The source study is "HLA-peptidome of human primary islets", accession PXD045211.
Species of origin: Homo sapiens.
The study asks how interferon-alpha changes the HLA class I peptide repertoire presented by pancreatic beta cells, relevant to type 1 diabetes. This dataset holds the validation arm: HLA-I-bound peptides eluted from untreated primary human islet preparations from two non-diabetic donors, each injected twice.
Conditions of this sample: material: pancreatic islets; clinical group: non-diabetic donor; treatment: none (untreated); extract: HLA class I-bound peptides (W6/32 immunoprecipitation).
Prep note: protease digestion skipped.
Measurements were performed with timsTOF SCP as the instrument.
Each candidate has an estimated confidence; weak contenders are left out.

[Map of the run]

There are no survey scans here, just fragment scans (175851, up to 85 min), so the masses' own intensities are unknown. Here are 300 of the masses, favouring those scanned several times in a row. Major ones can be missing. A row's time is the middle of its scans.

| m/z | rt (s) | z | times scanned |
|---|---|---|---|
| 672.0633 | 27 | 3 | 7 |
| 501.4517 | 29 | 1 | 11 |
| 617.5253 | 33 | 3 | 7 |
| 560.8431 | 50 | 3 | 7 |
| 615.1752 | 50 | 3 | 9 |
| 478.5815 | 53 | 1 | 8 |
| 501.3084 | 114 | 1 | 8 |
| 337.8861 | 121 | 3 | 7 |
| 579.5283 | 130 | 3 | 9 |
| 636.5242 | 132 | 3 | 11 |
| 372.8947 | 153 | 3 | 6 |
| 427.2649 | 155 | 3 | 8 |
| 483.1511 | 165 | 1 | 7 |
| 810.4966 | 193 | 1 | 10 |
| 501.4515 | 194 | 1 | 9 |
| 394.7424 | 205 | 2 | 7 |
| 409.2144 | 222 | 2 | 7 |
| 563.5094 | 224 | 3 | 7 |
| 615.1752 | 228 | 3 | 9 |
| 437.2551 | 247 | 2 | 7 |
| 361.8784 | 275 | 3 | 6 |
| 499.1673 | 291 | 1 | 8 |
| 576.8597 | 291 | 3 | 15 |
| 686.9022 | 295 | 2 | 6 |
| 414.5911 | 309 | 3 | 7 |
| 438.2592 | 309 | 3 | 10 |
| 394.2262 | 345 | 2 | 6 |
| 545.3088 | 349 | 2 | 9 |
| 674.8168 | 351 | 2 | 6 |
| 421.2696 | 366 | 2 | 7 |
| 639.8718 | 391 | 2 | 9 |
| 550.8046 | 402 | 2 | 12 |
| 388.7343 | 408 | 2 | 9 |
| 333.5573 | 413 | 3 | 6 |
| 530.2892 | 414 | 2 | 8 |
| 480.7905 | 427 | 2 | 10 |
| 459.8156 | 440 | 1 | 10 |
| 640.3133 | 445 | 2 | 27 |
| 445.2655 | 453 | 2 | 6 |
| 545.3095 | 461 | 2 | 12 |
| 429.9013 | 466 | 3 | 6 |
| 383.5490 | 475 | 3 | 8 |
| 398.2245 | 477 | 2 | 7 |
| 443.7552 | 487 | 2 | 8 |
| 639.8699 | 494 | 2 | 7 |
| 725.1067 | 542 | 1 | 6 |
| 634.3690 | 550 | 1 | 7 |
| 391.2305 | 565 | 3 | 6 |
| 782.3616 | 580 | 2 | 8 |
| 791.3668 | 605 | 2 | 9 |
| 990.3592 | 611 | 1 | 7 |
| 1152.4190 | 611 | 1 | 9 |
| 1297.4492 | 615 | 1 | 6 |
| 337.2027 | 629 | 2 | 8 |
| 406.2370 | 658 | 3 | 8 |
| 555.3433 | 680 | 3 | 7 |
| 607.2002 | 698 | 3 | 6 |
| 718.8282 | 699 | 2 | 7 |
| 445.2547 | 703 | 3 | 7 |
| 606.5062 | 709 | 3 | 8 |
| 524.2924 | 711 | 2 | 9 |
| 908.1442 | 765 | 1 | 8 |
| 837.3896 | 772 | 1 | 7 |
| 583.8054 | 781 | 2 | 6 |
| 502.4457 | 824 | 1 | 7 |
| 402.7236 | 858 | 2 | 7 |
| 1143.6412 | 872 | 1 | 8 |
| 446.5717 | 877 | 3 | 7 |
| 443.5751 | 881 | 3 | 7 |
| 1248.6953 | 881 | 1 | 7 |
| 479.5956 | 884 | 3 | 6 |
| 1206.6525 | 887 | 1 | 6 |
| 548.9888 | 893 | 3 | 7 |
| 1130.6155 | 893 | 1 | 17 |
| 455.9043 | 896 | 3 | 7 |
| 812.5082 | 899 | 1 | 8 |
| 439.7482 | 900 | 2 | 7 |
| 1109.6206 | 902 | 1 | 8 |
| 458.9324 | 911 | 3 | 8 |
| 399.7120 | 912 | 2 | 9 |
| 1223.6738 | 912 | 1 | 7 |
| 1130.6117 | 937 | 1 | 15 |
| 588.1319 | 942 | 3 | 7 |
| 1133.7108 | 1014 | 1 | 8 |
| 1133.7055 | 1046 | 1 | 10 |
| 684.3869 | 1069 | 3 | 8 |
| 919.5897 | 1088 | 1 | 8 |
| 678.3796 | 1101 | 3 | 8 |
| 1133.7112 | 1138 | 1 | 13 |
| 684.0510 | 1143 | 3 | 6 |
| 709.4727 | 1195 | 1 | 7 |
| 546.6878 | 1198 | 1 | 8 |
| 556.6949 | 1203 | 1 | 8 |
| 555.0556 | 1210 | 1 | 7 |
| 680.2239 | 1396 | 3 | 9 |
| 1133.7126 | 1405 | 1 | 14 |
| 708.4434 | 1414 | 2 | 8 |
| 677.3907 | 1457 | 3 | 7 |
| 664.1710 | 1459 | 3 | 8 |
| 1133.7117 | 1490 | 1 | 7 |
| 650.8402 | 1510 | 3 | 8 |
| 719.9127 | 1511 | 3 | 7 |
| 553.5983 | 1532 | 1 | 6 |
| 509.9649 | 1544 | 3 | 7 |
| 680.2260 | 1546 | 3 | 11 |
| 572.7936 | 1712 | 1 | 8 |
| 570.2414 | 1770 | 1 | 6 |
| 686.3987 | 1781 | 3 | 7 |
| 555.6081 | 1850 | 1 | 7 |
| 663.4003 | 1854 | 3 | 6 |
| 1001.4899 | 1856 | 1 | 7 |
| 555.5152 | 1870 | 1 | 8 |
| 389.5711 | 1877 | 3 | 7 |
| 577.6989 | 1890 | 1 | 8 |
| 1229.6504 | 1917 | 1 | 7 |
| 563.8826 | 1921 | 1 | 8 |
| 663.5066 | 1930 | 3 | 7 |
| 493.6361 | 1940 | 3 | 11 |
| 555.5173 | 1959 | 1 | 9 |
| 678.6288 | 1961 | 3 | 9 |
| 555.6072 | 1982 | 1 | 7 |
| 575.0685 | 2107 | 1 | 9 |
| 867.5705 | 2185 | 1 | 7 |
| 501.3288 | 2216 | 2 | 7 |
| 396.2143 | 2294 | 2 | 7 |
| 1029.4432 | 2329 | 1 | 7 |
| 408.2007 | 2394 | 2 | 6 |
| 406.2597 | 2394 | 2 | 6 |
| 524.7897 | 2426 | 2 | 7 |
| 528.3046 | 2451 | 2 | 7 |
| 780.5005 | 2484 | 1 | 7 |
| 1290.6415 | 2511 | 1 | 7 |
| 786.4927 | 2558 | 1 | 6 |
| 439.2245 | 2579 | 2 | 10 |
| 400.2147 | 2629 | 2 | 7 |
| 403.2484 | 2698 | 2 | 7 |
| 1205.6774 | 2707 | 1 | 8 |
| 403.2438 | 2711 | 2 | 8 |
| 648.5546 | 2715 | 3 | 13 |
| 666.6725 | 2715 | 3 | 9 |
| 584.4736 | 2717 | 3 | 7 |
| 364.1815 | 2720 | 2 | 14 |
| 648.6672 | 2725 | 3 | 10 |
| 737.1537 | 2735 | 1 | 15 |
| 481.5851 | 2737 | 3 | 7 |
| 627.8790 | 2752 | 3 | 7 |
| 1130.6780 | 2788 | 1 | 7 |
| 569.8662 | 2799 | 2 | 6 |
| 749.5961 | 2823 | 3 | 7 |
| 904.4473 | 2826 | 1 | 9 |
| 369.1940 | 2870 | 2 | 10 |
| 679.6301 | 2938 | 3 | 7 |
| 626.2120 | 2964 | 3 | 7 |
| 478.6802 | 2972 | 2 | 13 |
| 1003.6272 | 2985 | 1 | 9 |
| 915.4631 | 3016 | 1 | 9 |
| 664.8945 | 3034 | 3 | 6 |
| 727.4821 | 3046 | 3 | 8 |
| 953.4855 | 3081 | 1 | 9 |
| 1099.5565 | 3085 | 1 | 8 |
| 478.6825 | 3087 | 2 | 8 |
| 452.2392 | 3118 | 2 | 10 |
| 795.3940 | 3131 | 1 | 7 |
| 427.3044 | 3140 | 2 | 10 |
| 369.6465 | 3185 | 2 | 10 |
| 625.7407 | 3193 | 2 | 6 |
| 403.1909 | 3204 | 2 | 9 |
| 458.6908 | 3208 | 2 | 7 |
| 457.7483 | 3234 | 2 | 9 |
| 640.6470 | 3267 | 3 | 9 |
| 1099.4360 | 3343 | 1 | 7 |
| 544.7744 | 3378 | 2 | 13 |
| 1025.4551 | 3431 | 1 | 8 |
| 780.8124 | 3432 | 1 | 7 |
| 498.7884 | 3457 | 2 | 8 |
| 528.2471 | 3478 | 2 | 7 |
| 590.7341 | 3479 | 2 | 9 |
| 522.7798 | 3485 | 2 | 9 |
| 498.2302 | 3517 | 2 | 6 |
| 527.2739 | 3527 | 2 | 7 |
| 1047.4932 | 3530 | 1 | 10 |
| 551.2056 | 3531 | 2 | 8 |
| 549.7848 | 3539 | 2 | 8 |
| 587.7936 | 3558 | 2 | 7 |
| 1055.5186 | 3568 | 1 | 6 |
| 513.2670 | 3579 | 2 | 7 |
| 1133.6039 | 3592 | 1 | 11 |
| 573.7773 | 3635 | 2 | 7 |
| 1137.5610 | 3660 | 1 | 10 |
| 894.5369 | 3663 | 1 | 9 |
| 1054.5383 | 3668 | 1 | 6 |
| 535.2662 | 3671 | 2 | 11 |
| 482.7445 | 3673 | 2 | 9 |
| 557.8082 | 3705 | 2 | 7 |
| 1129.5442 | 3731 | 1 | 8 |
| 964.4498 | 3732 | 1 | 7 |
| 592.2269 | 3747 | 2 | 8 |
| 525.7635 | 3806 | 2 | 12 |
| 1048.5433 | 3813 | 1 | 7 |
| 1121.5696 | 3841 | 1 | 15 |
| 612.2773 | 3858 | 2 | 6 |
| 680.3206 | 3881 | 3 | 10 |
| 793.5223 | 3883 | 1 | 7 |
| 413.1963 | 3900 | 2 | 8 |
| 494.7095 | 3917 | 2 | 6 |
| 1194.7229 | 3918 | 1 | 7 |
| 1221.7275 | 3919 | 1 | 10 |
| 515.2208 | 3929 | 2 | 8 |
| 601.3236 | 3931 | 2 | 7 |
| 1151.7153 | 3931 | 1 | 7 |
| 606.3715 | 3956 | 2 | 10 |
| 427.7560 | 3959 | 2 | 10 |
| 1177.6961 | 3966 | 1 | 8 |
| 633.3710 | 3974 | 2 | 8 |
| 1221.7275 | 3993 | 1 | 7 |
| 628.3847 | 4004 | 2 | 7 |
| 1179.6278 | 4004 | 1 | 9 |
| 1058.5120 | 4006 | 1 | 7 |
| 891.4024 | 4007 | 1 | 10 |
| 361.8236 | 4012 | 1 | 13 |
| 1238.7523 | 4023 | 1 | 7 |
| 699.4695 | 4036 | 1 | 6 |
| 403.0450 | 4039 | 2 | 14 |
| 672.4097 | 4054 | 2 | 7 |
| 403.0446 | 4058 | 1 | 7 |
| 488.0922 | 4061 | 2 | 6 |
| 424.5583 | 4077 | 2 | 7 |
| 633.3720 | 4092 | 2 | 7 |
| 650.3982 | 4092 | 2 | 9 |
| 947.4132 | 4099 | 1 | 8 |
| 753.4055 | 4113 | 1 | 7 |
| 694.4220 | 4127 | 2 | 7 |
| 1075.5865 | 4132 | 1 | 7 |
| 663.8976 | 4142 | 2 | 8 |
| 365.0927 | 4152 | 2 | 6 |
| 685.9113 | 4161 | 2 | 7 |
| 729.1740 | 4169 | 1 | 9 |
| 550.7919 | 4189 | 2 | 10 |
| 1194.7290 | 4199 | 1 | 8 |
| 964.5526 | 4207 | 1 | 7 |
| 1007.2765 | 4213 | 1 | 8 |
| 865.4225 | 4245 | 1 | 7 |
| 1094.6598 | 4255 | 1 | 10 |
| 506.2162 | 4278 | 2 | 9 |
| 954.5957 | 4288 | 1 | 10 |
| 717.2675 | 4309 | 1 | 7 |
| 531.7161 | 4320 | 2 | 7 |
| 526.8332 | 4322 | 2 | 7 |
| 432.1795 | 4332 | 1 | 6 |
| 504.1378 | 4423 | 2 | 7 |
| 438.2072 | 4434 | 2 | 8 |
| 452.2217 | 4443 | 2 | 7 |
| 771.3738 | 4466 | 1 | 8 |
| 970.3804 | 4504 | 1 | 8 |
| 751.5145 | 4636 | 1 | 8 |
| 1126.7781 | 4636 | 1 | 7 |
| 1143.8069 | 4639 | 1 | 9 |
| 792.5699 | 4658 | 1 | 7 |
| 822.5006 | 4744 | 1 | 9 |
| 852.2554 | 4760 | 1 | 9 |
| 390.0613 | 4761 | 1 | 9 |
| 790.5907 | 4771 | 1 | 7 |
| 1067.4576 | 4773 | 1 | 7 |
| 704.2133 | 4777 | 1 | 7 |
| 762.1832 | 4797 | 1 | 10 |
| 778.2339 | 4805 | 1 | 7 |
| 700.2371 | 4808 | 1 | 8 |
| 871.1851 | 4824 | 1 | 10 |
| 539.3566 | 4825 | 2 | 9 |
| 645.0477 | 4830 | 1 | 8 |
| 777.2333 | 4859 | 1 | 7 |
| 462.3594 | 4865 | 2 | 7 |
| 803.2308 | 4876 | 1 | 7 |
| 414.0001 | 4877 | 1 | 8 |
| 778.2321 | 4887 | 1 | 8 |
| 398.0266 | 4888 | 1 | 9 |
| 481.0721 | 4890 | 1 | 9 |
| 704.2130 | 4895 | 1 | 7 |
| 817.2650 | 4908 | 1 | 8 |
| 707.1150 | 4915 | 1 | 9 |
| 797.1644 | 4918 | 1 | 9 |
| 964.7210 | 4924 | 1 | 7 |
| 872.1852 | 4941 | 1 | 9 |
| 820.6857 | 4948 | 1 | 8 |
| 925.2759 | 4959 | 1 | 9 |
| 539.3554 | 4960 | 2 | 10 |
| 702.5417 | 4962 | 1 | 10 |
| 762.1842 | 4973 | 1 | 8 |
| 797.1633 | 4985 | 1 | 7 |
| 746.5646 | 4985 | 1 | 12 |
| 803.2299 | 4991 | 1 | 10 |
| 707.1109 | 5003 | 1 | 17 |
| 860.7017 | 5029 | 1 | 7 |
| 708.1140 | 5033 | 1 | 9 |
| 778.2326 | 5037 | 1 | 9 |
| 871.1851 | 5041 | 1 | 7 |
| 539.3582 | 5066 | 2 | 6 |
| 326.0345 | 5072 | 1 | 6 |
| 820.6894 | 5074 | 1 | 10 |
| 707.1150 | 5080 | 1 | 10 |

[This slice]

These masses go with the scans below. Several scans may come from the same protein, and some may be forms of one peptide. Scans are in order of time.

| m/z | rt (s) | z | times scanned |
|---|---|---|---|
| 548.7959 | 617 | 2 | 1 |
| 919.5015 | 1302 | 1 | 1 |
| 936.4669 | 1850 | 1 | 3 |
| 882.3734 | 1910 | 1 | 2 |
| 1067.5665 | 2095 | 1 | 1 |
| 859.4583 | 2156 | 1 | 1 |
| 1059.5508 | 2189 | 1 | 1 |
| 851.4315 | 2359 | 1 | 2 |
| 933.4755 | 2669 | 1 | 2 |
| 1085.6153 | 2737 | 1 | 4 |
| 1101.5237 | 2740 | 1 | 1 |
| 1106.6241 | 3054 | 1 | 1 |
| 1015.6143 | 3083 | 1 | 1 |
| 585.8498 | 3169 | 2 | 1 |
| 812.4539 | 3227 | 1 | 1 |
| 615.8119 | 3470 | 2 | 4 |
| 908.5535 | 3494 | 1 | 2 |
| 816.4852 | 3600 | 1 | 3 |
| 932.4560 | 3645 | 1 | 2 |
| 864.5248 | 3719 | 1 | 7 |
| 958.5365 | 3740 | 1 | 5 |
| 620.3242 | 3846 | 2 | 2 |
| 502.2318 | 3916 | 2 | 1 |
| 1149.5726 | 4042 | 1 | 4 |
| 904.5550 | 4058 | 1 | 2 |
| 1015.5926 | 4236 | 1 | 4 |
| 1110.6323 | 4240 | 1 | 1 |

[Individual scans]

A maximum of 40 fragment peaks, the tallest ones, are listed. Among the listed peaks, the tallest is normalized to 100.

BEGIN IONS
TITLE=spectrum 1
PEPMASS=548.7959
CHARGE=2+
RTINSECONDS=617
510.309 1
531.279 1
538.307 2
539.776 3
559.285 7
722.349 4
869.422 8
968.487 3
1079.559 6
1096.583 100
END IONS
Top candidate: KVFYPNSNK (99%)
Peak assignments:
precursor 1096.583
y7 869.422
y5 559.285
y6 722.349
y8 968.487
b4 538.307
a4 510.309

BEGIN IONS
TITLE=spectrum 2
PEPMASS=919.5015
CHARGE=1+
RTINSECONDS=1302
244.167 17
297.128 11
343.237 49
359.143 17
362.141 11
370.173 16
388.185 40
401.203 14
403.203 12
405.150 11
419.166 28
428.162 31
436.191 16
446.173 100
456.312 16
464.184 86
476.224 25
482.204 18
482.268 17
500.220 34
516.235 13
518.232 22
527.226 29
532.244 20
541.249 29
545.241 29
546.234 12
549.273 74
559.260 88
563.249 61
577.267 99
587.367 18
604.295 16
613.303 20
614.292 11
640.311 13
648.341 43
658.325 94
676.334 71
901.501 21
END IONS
Top candidate: GTSSMIVPK (99%)
Peak assignments:
b5-18 446.173
b6 577.267
b7-18 658.325
b6-18 559.260
b5 464.184
a6 549.273
b7 676.334
y3 343.237
a7 648.341
precursor-18 901.501
y5 587.367
y2 244.167
a5 436.191
y4 456.312

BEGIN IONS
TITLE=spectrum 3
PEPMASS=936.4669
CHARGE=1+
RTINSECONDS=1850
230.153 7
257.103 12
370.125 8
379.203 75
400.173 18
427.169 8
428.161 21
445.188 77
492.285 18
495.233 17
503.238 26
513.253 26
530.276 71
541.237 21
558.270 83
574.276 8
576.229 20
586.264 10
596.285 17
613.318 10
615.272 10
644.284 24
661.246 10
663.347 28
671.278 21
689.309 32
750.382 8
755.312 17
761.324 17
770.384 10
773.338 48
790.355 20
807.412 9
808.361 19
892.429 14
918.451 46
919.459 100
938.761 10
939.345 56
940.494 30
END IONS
Top candidate: WSGNIMTK (99%)
Peak assignments:
b5 558.270
b4 445.188
y3 379.203
a5 530.276
b7-17 773.338
precursor-18 918.451
b6 689.309
y6 663.347
b4-17 428.161
b5-17 541.237
b7 790.355
y4 492.285
y7 750.382
b4-18 427.169
y2-18 230.153

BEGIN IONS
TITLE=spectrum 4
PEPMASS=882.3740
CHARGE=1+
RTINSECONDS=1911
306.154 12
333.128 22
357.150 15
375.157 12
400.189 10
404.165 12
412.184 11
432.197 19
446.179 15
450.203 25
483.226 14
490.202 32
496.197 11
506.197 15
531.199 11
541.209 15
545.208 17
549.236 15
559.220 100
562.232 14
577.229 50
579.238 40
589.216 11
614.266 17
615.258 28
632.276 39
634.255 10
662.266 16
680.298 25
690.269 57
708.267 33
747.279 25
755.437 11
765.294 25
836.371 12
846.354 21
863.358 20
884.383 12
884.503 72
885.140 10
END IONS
Top candidate: AMTEGSMGV (95%); alternatively SDTWSMGV (5%)
The evidence is split between these peptides.
Peak assignments under the best match:
b6-18 559.220
b7-18 690.269
b6 577.229
y6 579.238
b7 708.267
b5 490.202
b8-18 747.279
y7 680.298
y5 450.203
b8 765.294
int GSMG 333.128
y5-18 432.197
y7-18 662.266
a6 549.236
y3 306.154
y4-18 375.157

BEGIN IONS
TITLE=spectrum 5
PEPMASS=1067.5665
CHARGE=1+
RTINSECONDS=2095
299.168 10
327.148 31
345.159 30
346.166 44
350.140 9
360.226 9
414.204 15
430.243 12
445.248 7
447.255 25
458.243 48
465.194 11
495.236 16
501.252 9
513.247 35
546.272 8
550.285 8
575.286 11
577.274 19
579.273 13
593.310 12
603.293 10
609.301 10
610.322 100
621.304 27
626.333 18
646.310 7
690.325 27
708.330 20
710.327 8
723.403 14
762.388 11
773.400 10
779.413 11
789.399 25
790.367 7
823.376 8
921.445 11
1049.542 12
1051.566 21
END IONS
Top candidate: GTWIYSVNK (99%)
Peak assignments:
y5 610.322
b4 458.243
b3 345.159
b6-18 690.325
b5 621.304
y4 447.255
b7-18 789.399
b6 708.330
y6 723.403
a4 430.243
a5 593.310
precursor-18 1049.542
b8 921.445
b5-18 603.293
y3 360.226

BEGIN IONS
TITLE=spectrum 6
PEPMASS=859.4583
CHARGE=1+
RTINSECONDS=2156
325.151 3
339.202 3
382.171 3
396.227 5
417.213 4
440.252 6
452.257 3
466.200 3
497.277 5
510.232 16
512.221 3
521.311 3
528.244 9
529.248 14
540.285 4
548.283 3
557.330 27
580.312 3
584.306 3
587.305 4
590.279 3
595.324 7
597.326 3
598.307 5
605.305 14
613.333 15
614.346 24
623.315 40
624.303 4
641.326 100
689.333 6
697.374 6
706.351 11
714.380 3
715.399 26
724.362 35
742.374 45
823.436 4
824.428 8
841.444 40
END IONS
Top candidate: GSTGPQLTV (98%)
Peak assignments:
b7 641.326
b8 742.374
b7-18 623.315
precursor-18 841.444
b8-18 724.362
y5 557.330
y7 715.399
y6 614.346
b6-18 510.232
a7 613.333
b6 528.244
int PQLT 440.252
int GPQL 396.227
b7-17 624.303
int PQL 339.202
a8 714.380
y6-17 597.326
b5-18 382.171

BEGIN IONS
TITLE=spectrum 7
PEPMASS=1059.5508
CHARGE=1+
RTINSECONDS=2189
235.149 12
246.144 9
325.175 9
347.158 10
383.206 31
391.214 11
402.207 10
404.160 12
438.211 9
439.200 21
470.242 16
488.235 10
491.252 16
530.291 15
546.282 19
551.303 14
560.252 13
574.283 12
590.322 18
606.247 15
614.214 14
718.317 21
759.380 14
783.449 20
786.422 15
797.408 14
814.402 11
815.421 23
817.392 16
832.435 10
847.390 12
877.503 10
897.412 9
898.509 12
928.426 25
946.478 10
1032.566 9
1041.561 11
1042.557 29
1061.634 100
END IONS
Top candidate: VIYDVSHNI (99%)
Peak assignments:
y3 383.206
precursor-17 1042.557
b8 928.426
int DVSH 439.200
b5 590.322
y4 470.242
b4 491.252
a7 786.422
y5-18 551.303
y7 847.390
precursor-18 1041.561
b7 814.402
int VSHN 438.211
y2 246.144

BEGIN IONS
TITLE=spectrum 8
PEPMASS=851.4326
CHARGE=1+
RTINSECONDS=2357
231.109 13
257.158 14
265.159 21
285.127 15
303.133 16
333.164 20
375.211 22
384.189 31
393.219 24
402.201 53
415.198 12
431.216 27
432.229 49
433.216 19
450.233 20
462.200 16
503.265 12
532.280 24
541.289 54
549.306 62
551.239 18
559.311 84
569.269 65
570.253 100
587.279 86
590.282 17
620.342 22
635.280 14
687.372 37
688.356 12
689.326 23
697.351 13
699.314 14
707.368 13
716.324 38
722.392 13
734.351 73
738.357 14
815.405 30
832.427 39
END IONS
Top candidate: GSSAVGQFV (99%)
Peak assignments:
b7-17 570.253
b7 587.279
b8 734.351
b7-18 569.269
y5 549.306
b5 402.201
y4-18 432.229
b8-18 716.324
b5-18 384.189
y5-17 532.280
y3 393.219
y3-18 375.211
y6 620.342
y2 265.159
y4 450.233
y4-17 433.216
b4 303.133
b4-18 285.127
y7 707.368

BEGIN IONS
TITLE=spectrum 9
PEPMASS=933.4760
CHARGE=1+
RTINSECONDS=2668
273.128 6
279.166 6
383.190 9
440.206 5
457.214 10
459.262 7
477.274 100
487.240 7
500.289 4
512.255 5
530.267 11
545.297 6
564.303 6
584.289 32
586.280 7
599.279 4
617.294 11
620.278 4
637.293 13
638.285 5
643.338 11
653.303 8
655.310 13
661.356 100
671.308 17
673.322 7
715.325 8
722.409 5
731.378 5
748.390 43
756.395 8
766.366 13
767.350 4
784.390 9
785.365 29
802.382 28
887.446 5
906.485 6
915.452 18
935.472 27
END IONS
Top candidate: GQSPSPTFI (99%)
Peak assignments:
y6 661.356
y4 477.274
y7 748.390
b8-17 785.365
b8 802.382
precursor-18 915.452
b7 655.310
b7-18 637.293
int PSPTF 530.267
y6-18 643.338
b5 457.214
b8-18 784.390
int PSPT 383.190
y4-18 459.262
y5 564.303
b3 273.128
y2 279.166
b7-17 638.285

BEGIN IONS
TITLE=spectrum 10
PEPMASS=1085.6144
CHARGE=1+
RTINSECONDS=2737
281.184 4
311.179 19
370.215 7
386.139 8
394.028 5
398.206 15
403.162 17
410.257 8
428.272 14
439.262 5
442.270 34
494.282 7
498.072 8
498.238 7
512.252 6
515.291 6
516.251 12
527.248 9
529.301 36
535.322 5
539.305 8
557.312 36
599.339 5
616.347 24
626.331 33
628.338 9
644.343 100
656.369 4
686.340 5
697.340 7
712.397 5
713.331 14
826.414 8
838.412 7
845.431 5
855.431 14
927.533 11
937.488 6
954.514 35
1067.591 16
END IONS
Top candidate: KLWESPNVL (99%)
Peak assignments:
b5 644.343
b4 557.312
y5 529.301
b8 954.514
y4 442.270
b5-18 626.331
a5 616.347
int PNV 311.179
int WES 403.162
precursor-18 1067.591
int SPNV 398.206
b7 855.431
b3 428.272
int LWES 516.251
b4-18 539.305
y7-18 826.414
b7-17 838.412
b8-17 937.488

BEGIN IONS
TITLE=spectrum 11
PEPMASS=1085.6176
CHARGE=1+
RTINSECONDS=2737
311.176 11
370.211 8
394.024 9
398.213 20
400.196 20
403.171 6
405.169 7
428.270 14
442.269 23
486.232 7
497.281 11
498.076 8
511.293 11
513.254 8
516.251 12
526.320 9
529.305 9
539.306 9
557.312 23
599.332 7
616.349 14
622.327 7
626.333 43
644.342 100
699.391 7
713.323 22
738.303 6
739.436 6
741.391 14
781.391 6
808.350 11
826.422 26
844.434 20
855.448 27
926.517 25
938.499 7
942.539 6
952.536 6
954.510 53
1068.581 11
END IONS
The same precursor as scan 10 and at about the same time. Shared peaks include that scan's b3, b4, b5, b7, b8, y4 and y5.
Top candidate: KLWESPNVL (99%)
Peak assignments:
b5 644.342
b8 954.510
b5-18 626.333
b7 855.448
y7-18 826.422
a8 926.517
b4 557.312
y4 442.269
y7 844.434
a5 616.349
b3 428.270
b6 741.391
int LWES 516.251
y5-18 511.293
precursor-17 1068.581
int PNV 311.176
b4-18 539.306
y5 529.305

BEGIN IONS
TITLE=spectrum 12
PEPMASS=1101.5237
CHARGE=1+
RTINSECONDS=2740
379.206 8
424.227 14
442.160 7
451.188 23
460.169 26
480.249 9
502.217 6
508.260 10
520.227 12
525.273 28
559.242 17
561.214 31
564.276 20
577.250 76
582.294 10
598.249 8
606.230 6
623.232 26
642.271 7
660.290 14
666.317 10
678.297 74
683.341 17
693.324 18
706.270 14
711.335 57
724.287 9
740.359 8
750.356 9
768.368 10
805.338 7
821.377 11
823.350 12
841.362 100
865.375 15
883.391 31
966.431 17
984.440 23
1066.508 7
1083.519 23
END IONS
Top candidate: FLYTGEGDTV (99%)
Peak assignments:
y8 841.362
y6 577.250
y7 678.297
b6 711.335
b8 883.391
b4 525.273
b9 984.440
int YTGE 451.188
precursor-18 1083.519
b5-18 564.276
b6-18 693.324
b9-18 966.431
a6 683.341
y6-18 559.242
b8-18 865.375
b3 424.227
y7-18 660.290
y8-18 823.350
y5 520.227
b5 582.294
b7 768.368
b7-18 750.356
a7 740.359
y5-18 502.217

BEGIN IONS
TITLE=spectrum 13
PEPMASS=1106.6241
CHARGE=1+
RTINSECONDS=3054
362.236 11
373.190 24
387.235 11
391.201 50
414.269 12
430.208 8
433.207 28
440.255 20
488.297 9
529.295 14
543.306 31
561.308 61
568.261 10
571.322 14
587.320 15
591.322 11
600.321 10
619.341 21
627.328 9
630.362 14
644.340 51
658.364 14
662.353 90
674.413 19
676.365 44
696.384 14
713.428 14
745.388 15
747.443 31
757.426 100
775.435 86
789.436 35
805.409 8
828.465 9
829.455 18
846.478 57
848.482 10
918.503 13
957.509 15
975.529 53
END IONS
Top candidate: AVFDKTLAEL (99%)
Peak assignments:
b7-18 757.426
b6 662.353
b7 775.435
b5 561.308
b8 846.478
b9 975.529
b6-18 644.340
int FDK 391.201
y7 789.436
b5-18 543.306
a7 747.443
b4 433.207
y6 674.413
b8-17 829.455
b9-18 957.509
y8-18 918.503
int KTLA 414.269
b8-18 828.465

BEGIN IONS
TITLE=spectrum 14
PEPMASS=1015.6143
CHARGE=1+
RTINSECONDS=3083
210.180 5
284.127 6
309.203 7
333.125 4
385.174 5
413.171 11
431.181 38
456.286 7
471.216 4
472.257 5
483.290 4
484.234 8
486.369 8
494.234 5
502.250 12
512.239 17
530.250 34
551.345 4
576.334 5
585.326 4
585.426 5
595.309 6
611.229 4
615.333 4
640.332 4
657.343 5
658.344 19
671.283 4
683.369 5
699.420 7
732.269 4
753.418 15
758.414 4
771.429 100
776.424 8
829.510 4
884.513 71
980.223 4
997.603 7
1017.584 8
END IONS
Top candidate: SVEDVKLII (99%)
Peak assignments:
b7 771.429
b8 884.513
b4 431.181
b5 530.250
b6 658.344
b5-18 512.239
b7-18 753.418
a5 502.250
b4-18 413.171
y4 486.369
precursor-18 997.603
int DVKL 456.286
y7 829.510
b6-18 640.332

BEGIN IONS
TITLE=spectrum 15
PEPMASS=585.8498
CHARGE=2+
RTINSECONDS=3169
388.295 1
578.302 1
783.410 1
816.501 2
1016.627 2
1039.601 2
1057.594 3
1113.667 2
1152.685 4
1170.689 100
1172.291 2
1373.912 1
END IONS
Top candidate: GPSLEWLKKL (90%)
Peak assignments:
precursor 1170.689
b9 1039.601
y9 1113.667
y8 1016.627
y6 816.501
b7 783.410
y3 388.295

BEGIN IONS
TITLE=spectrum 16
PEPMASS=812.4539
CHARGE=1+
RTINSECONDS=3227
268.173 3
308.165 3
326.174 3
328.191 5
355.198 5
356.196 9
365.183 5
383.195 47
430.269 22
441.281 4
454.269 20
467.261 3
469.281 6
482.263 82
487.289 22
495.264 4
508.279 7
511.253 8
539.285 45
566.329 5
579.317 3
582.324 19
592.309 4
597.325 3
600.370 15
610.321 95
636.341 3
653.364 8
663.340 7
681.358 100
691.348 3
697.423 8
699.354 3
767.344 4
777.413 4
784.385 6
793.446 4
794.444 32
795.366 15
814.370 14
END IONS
Top candidate: DPLGVGAAL (99%)
Peak assignments:
b8 681.358
b7 610.321
b5 482.263
b4 383.195
b6 539.285
precursor-18 794.444
y5 430.269
y6 487.289
a5 454.269
a7 582.324
y7 600.370
a8 653.364
y8 697.423
b8-18 663.340
b4-18 365.183
a4 355.198
b7-18 592.309
b3 326.174

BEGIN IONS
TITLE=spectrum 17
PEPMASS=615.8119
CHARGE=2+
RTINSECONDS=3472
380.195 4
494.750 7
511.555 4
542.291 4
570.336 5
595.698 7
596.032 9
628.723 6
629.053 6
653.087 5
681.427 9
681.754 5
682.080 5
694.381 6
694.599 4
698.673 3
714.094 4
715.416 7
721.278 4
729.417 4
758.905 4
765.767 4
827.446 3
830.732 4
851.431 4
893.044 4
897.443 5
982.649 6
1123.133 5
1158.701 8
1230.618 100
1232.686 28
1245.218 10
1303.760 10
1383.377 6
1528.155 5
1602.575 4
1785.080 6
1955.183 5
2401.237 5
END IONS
Top candidate: unassigned

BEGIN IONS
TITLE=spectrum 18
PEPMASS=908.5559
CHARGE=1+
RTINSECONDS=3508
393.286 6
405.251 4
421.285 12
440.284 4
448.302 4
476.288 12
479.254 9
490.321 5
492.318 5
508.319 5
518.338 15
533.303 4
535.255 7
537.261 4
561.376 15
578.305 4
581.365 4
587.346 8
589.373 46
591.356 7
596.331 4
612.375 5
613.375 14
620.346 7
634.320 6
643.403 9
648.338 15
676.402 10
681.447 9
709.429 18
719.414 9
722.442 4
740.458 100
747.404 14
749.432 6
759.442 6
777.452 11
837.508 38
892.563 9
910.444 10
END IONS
Top candidate: APPPLISTL (90%); alternatively AKIYISTL (10%)
The evidence is split between these peptides.
Peak assignments under the best match:
y7 740.458
b6 589.373
y8 837.508
int PPPLI 518.338
a6 561.376
b5 476.288
int PPLI 421.285
b8 777.452
b7 676.402
y6 643.403
b8-18 759.442
int PPLIS 508.319
int PPPL 405.251
y7-18 722.442

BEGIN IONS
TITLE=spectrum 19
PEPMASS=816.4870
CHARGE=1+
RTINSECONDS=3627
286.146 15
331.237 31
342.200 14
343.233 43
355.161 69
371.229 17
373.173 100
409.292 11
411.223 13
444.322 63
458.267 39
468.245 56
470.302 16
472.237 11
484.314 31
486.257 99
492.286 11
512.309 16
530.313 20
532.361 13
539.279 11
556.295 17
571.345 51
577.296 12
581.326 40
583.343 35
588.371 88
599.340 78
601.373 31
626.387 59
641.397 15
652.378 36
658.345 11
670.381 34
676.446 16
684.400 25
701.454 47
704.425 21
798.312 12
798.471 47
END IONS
Top candidate: DLGSLLAK (99%)
Peak assignments:
b4 373.173
b5 486.257
y6 588.371
b6 599.340
b4-18 355.161
y4 444.322
b5-18 468.245
y6-17 571.345
precursor-18 798.471
y7 701.454
b6-18 581.326
a5 458.267
b7-18 652.378
b7 670.381
y3 331.237
int LGSL 371.229
b3 286.146

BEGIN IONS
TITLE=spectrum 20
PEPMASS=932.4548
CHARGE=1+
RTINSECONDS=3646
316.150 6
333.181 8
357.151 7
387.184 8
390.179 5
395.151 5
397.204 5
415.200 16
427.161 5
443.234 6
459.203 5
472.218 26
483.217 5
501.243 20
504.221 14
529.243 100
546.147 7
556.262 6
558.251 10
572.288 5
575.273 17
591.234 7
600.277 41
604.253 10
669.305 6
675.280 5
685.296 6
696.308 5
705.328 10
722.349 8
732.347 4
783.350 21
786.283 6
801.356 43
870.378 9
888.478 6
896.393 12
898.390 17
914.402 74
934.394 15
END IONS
Top candidate: (-17.03)-QVFGGGANSL (99%)
Peak assignments:
b6 529.243
b9 801.356
b7 600.277
b5 472.218
b9-18 783.350
y6-17 501.243
y7 575.273
b4 415.200
y7-17 558.251
y8-17 705.328
y3 333.181
y8 722.349
y5-18 443.234
b8-18 696.308
a7 572.288

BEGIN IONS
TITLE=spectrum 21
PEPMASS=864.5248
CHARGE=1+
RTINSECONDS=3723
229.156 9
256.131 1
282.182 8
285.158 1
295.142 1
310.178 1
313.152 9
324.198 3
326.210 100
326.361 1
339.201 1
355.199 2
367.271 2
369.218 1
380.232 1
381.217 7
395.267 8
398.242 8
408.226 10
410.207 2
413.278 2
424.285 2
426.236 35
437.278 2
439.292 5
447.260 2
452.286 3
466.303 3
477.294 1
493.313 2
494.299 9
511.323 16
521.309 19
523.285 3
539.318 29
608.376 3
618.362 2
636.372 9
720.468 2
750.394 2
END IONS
Top candidate: GSPALLPPL (95%)
Peak assignments:
y3 326.210
b5 426.236
b6 539.318
b6-18 521.309
a6 511.323
b5-18 408.226
b4 313.152
y2 229.156
b7 636.372
int PALL 395.267
int PAL 282.182
a5 398.242
y4 439.292
a7 608.376
b7-18 618.362
y7 720.468
int SPAL 369.218
a4 285.158
b4-18 295.142
int SPA 256.131

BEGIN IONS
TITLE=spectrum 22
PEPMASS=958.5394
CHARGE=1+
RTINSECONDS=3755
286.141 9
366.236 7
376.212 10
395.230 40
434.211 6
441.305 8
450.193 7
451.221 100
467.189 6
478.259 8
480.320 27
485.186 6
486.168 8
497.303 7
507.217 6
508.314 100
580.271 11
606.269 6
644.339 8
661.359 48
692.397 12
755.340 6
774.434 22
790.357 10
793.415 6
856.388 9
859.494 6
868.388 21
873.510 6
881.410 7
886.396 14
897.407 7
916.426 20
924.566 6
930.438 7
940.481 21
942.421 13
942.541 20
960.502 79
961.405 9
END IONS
Top candidate: SPLPIPSTF (99%)
Peak assignments:
y4 451.221
b5 508.314
y6 661.359
b4 395.230
a5 480.320
y7 774.434
b7 692.397
int PST 286.141

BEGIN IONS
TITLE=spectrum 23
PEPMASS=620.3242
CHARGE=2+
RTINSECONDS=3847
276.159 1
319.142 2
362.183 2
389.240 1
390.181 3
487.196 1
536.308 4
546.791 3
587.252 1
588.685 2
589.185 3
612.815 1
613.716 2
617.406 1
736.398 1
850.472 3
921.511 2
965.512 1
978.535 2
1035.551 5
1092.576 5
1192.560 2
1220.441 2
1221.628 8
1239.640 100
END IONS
Top candidate: FGGGANSLFLEK (99%)
Peak assignments:
precursor 1239.640
y10 1035.551
y11 1092.576
y4 536.308
y11^2+ 546.791
y7 850.472
b5 390.181
y9 978.535
b4 319.142
a5 362.183
y8 921.511
y3 389.240
b6-17 487.196
y2 276.159

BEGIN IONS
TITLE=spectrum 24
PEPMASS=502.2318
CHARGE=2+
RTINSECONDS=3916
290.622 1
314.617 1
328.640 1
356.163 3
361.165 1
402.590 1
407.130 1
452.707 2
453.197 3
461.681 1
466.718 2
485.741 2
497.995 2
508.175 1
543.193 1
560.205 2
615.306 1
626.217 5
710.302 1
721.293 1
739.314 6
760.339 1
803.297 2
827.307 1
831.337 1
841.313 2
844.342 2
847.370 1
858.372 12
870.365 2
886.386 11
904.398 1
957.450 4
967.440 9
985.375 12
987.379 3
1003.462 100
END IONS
Top candidate: no confident match

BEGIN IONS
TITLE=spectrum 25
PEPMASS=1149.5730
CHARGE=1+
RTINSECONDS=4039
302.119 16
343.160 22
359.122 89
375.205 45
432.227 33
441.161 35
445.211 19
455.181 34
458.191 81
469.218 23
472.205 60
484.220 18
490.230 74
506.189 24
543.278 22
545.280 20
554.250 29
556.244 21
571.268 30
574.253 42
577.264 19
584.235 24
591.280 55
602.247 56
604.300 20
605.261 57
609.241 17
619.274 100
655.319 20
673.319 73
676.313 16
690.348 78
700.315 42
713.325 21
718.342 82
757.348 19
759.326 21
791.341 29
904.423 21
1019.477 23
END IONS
Top candidate: FLNDEVWNL (99%)
Peak assignments:
b5 619.274
int NDE 359.122
b6 718.342
int NDEV 458.191
a6 690.348
b4 490.230
int LNDE 472.205
b5-17 602.247
a5 591.280
b3 375.205
y3 432.227
int LND 343.160
b7 904.423
y6-18 757.348

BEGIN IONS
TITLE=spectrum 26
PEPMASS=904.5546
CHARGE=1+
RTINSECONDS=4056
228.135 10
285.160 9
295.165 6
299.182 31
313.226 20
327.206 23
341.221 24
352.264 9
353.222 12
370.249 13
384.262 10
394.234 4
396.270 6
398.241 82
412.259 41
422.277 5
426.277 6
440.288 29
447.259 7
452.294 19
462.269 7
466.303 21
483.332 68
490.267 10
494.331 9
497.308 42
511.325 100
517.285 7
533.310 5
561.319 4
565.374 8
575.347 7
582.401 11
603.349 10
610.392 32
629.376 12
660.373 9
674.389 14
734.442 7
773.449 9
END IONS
Top candidate: AVIGGLVYL (90%); alternatively GLVIGAVYL (10%)
The evidence is split between these peptides.
Peak assignments under the best match:
b6 511.325
b5 398.241
a6 483.332
b7 610.392
b4 341.221
int VIGG 327.206
a4 313.226
a5 370.249
a7 582.401
int IGG 228.135
b8 773.449
y7 734.442
y2 295.165
y3 394.234

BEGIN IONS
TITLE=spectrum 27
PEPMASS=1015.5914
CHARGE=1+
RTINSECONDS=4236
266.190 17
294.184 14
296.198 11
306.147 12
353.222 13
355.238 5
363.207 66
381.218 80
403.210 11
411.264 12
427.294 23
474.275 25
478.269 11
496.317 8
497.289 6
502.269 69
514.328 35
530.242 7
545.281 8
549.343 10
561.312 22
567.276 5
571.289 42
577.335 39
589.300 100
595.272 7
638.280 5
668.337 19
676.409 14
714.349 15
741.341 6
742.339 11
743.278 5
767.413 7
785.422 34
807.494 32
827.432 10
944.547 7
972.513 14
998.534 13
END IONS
Top candidate: (-17.03)-QPPPVSPVVL (99%)
Peak assignments:
b6 589.300
int PPVS 381.218
b5 502.269
b6-18 571.289
int PPVSPV 577.335
y5 514.328
b8 785.422
y8 807.494
a5 474.275
y4 427.294
a6 561.312
b7-18 668.337
int PPV 294.184
b3 306.147
int PVV 296.198
int PPPVS 478.269
y5-18 496.317
b8-18 767.413

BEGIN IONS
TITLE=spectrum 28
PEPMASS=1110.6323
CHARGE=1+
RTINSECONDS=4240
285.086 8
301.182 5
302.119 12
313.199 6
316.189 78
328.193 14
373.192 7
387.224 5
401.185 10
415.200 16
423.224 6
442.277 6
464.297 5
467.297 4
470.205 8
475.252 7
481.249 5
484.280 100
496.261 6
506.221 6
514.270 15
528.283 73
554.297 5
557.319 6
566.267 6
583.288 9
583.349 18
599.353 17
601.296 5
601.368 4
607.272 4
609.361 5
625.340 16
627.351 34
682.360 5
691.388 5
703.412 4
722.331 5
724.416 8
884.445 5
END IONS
Top candidate: LLWDVPAPSL (99%)
Peak assignments:
y5 484.280
y3 316.189
b4 528.283
b5 627.351
y6 583.349
a5 599.353
int LWD 415.200
int LWDV 514.270
int WD 302.119
int WDV 401.185
b6 724.416
y4 387.224
y8 884.445

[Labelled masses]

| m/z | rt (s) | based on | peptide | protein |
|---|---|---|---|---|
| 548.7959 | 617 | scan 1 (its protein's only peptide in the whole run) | KVFYPNSNK | PIERCE1 (rests on one peptide) |
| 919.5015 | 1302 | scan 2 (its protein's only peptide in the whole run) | GTSSMIVPK | BTRC (rests on one peptide) |
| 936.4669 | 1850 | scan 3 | WSGNIMTK | ERV3-1 |
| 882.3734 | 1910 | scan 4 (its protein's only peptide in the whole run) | AMTEGSMGV | TACC1 (rests on one peptide) |
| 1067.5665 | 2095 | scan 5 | GTWIYSVNK | XIAP |
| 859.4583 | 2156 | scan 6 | GSTGPQLTV | ATF7IP |
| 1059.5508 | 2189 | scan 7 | VIYDVSHNI | RTCB |
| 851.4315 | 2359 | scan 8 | GSSAVGQFV | BRF1 |
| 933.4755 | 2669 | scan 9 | GQSPSPTFI | TOB2 |
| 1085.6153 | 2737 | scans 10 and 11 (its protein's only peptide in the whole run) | KLWESPNVL | IFT27 (rests on one peptide) |
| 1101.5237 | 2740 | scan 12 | FLYTGEGDTV | XIAP |
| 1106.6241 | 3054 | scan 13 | AVFDKTLAEL | ATF7IP |
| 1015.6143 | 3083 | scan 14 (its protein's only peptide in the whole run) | SVEDVKLII | ANKRD12 (rests on one peptide) |
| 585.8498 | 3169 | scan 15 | GPSLEWLKKL | NDUFA3 |
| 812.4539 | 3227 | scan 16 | DPLGVGAAL | NUDT22 |
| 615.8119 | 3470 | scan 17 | no label | - |
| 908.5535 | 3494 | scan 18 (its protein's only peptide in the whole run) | APPPLISTL | AUTS2 (rests on one peptide) |
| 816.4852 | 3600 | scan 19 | DLGSLLAK | FAM149A |
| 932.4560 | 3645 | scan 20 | (-17.03)-QVFGGGANSL | TOB2 |
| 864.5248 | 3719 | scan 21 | GSPALLPPL | NUDT22 |
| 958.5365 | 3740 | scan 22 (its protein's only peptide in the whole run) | SPLPIPSTF | ZCCHC2 (rests on one peptide) |
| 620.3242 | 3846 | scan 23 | FGGGANSLFLEK | TOB2 |
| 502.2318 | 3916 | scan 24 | no label | - |
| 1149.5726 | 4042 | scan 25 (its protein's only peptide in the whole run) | FLNDEVWNL | CRYZL1 (rests on one peptide) |
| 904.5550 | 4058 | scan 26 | AVIGGLVYL | MAGT1 |
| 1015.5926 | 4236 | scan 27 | (-17.03)-QPPPVSPVVL | ATF6B |
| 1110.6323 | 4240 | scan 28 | LLWDVPAPSL | ATF6B |

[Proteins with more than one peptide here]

- Scans 5 and 12: 2 peptides of E3 ubiquitin-protein ligase XIAP (XIAP, P98170). These scans cover residues 52-61 and 273-281 of its 497 residues.
- Scans 6 and 13: 2 peptides of Activating transcription factor 7-interacting protein 1 (ATF7IP, Q6VMQ6). These scans cover residues 613-622 and 1114-1122 of its 1270 residues.
- Scans 9, 20 and 23: 3 peptides of Protein Tob2 (TOB2, Q14106). These scans cover residues 159-167 and 303-316 of its 344 residues.
- Scans 16 and 21: 2 peptides of Uridine diphosphate glucose pyrophosphatase NUDT22 (NUDT22, Q9BRQ3). These scans cover residues 119-127 and 295-303 of its 303 residues.
- Scans 27 and 28: 2 peptides of Cyclic AMP-dependent transcription factor ATF-6 beta (ATF6B, Q99941). These scans cover residues 209-218 and 274-283 of its 703 residues.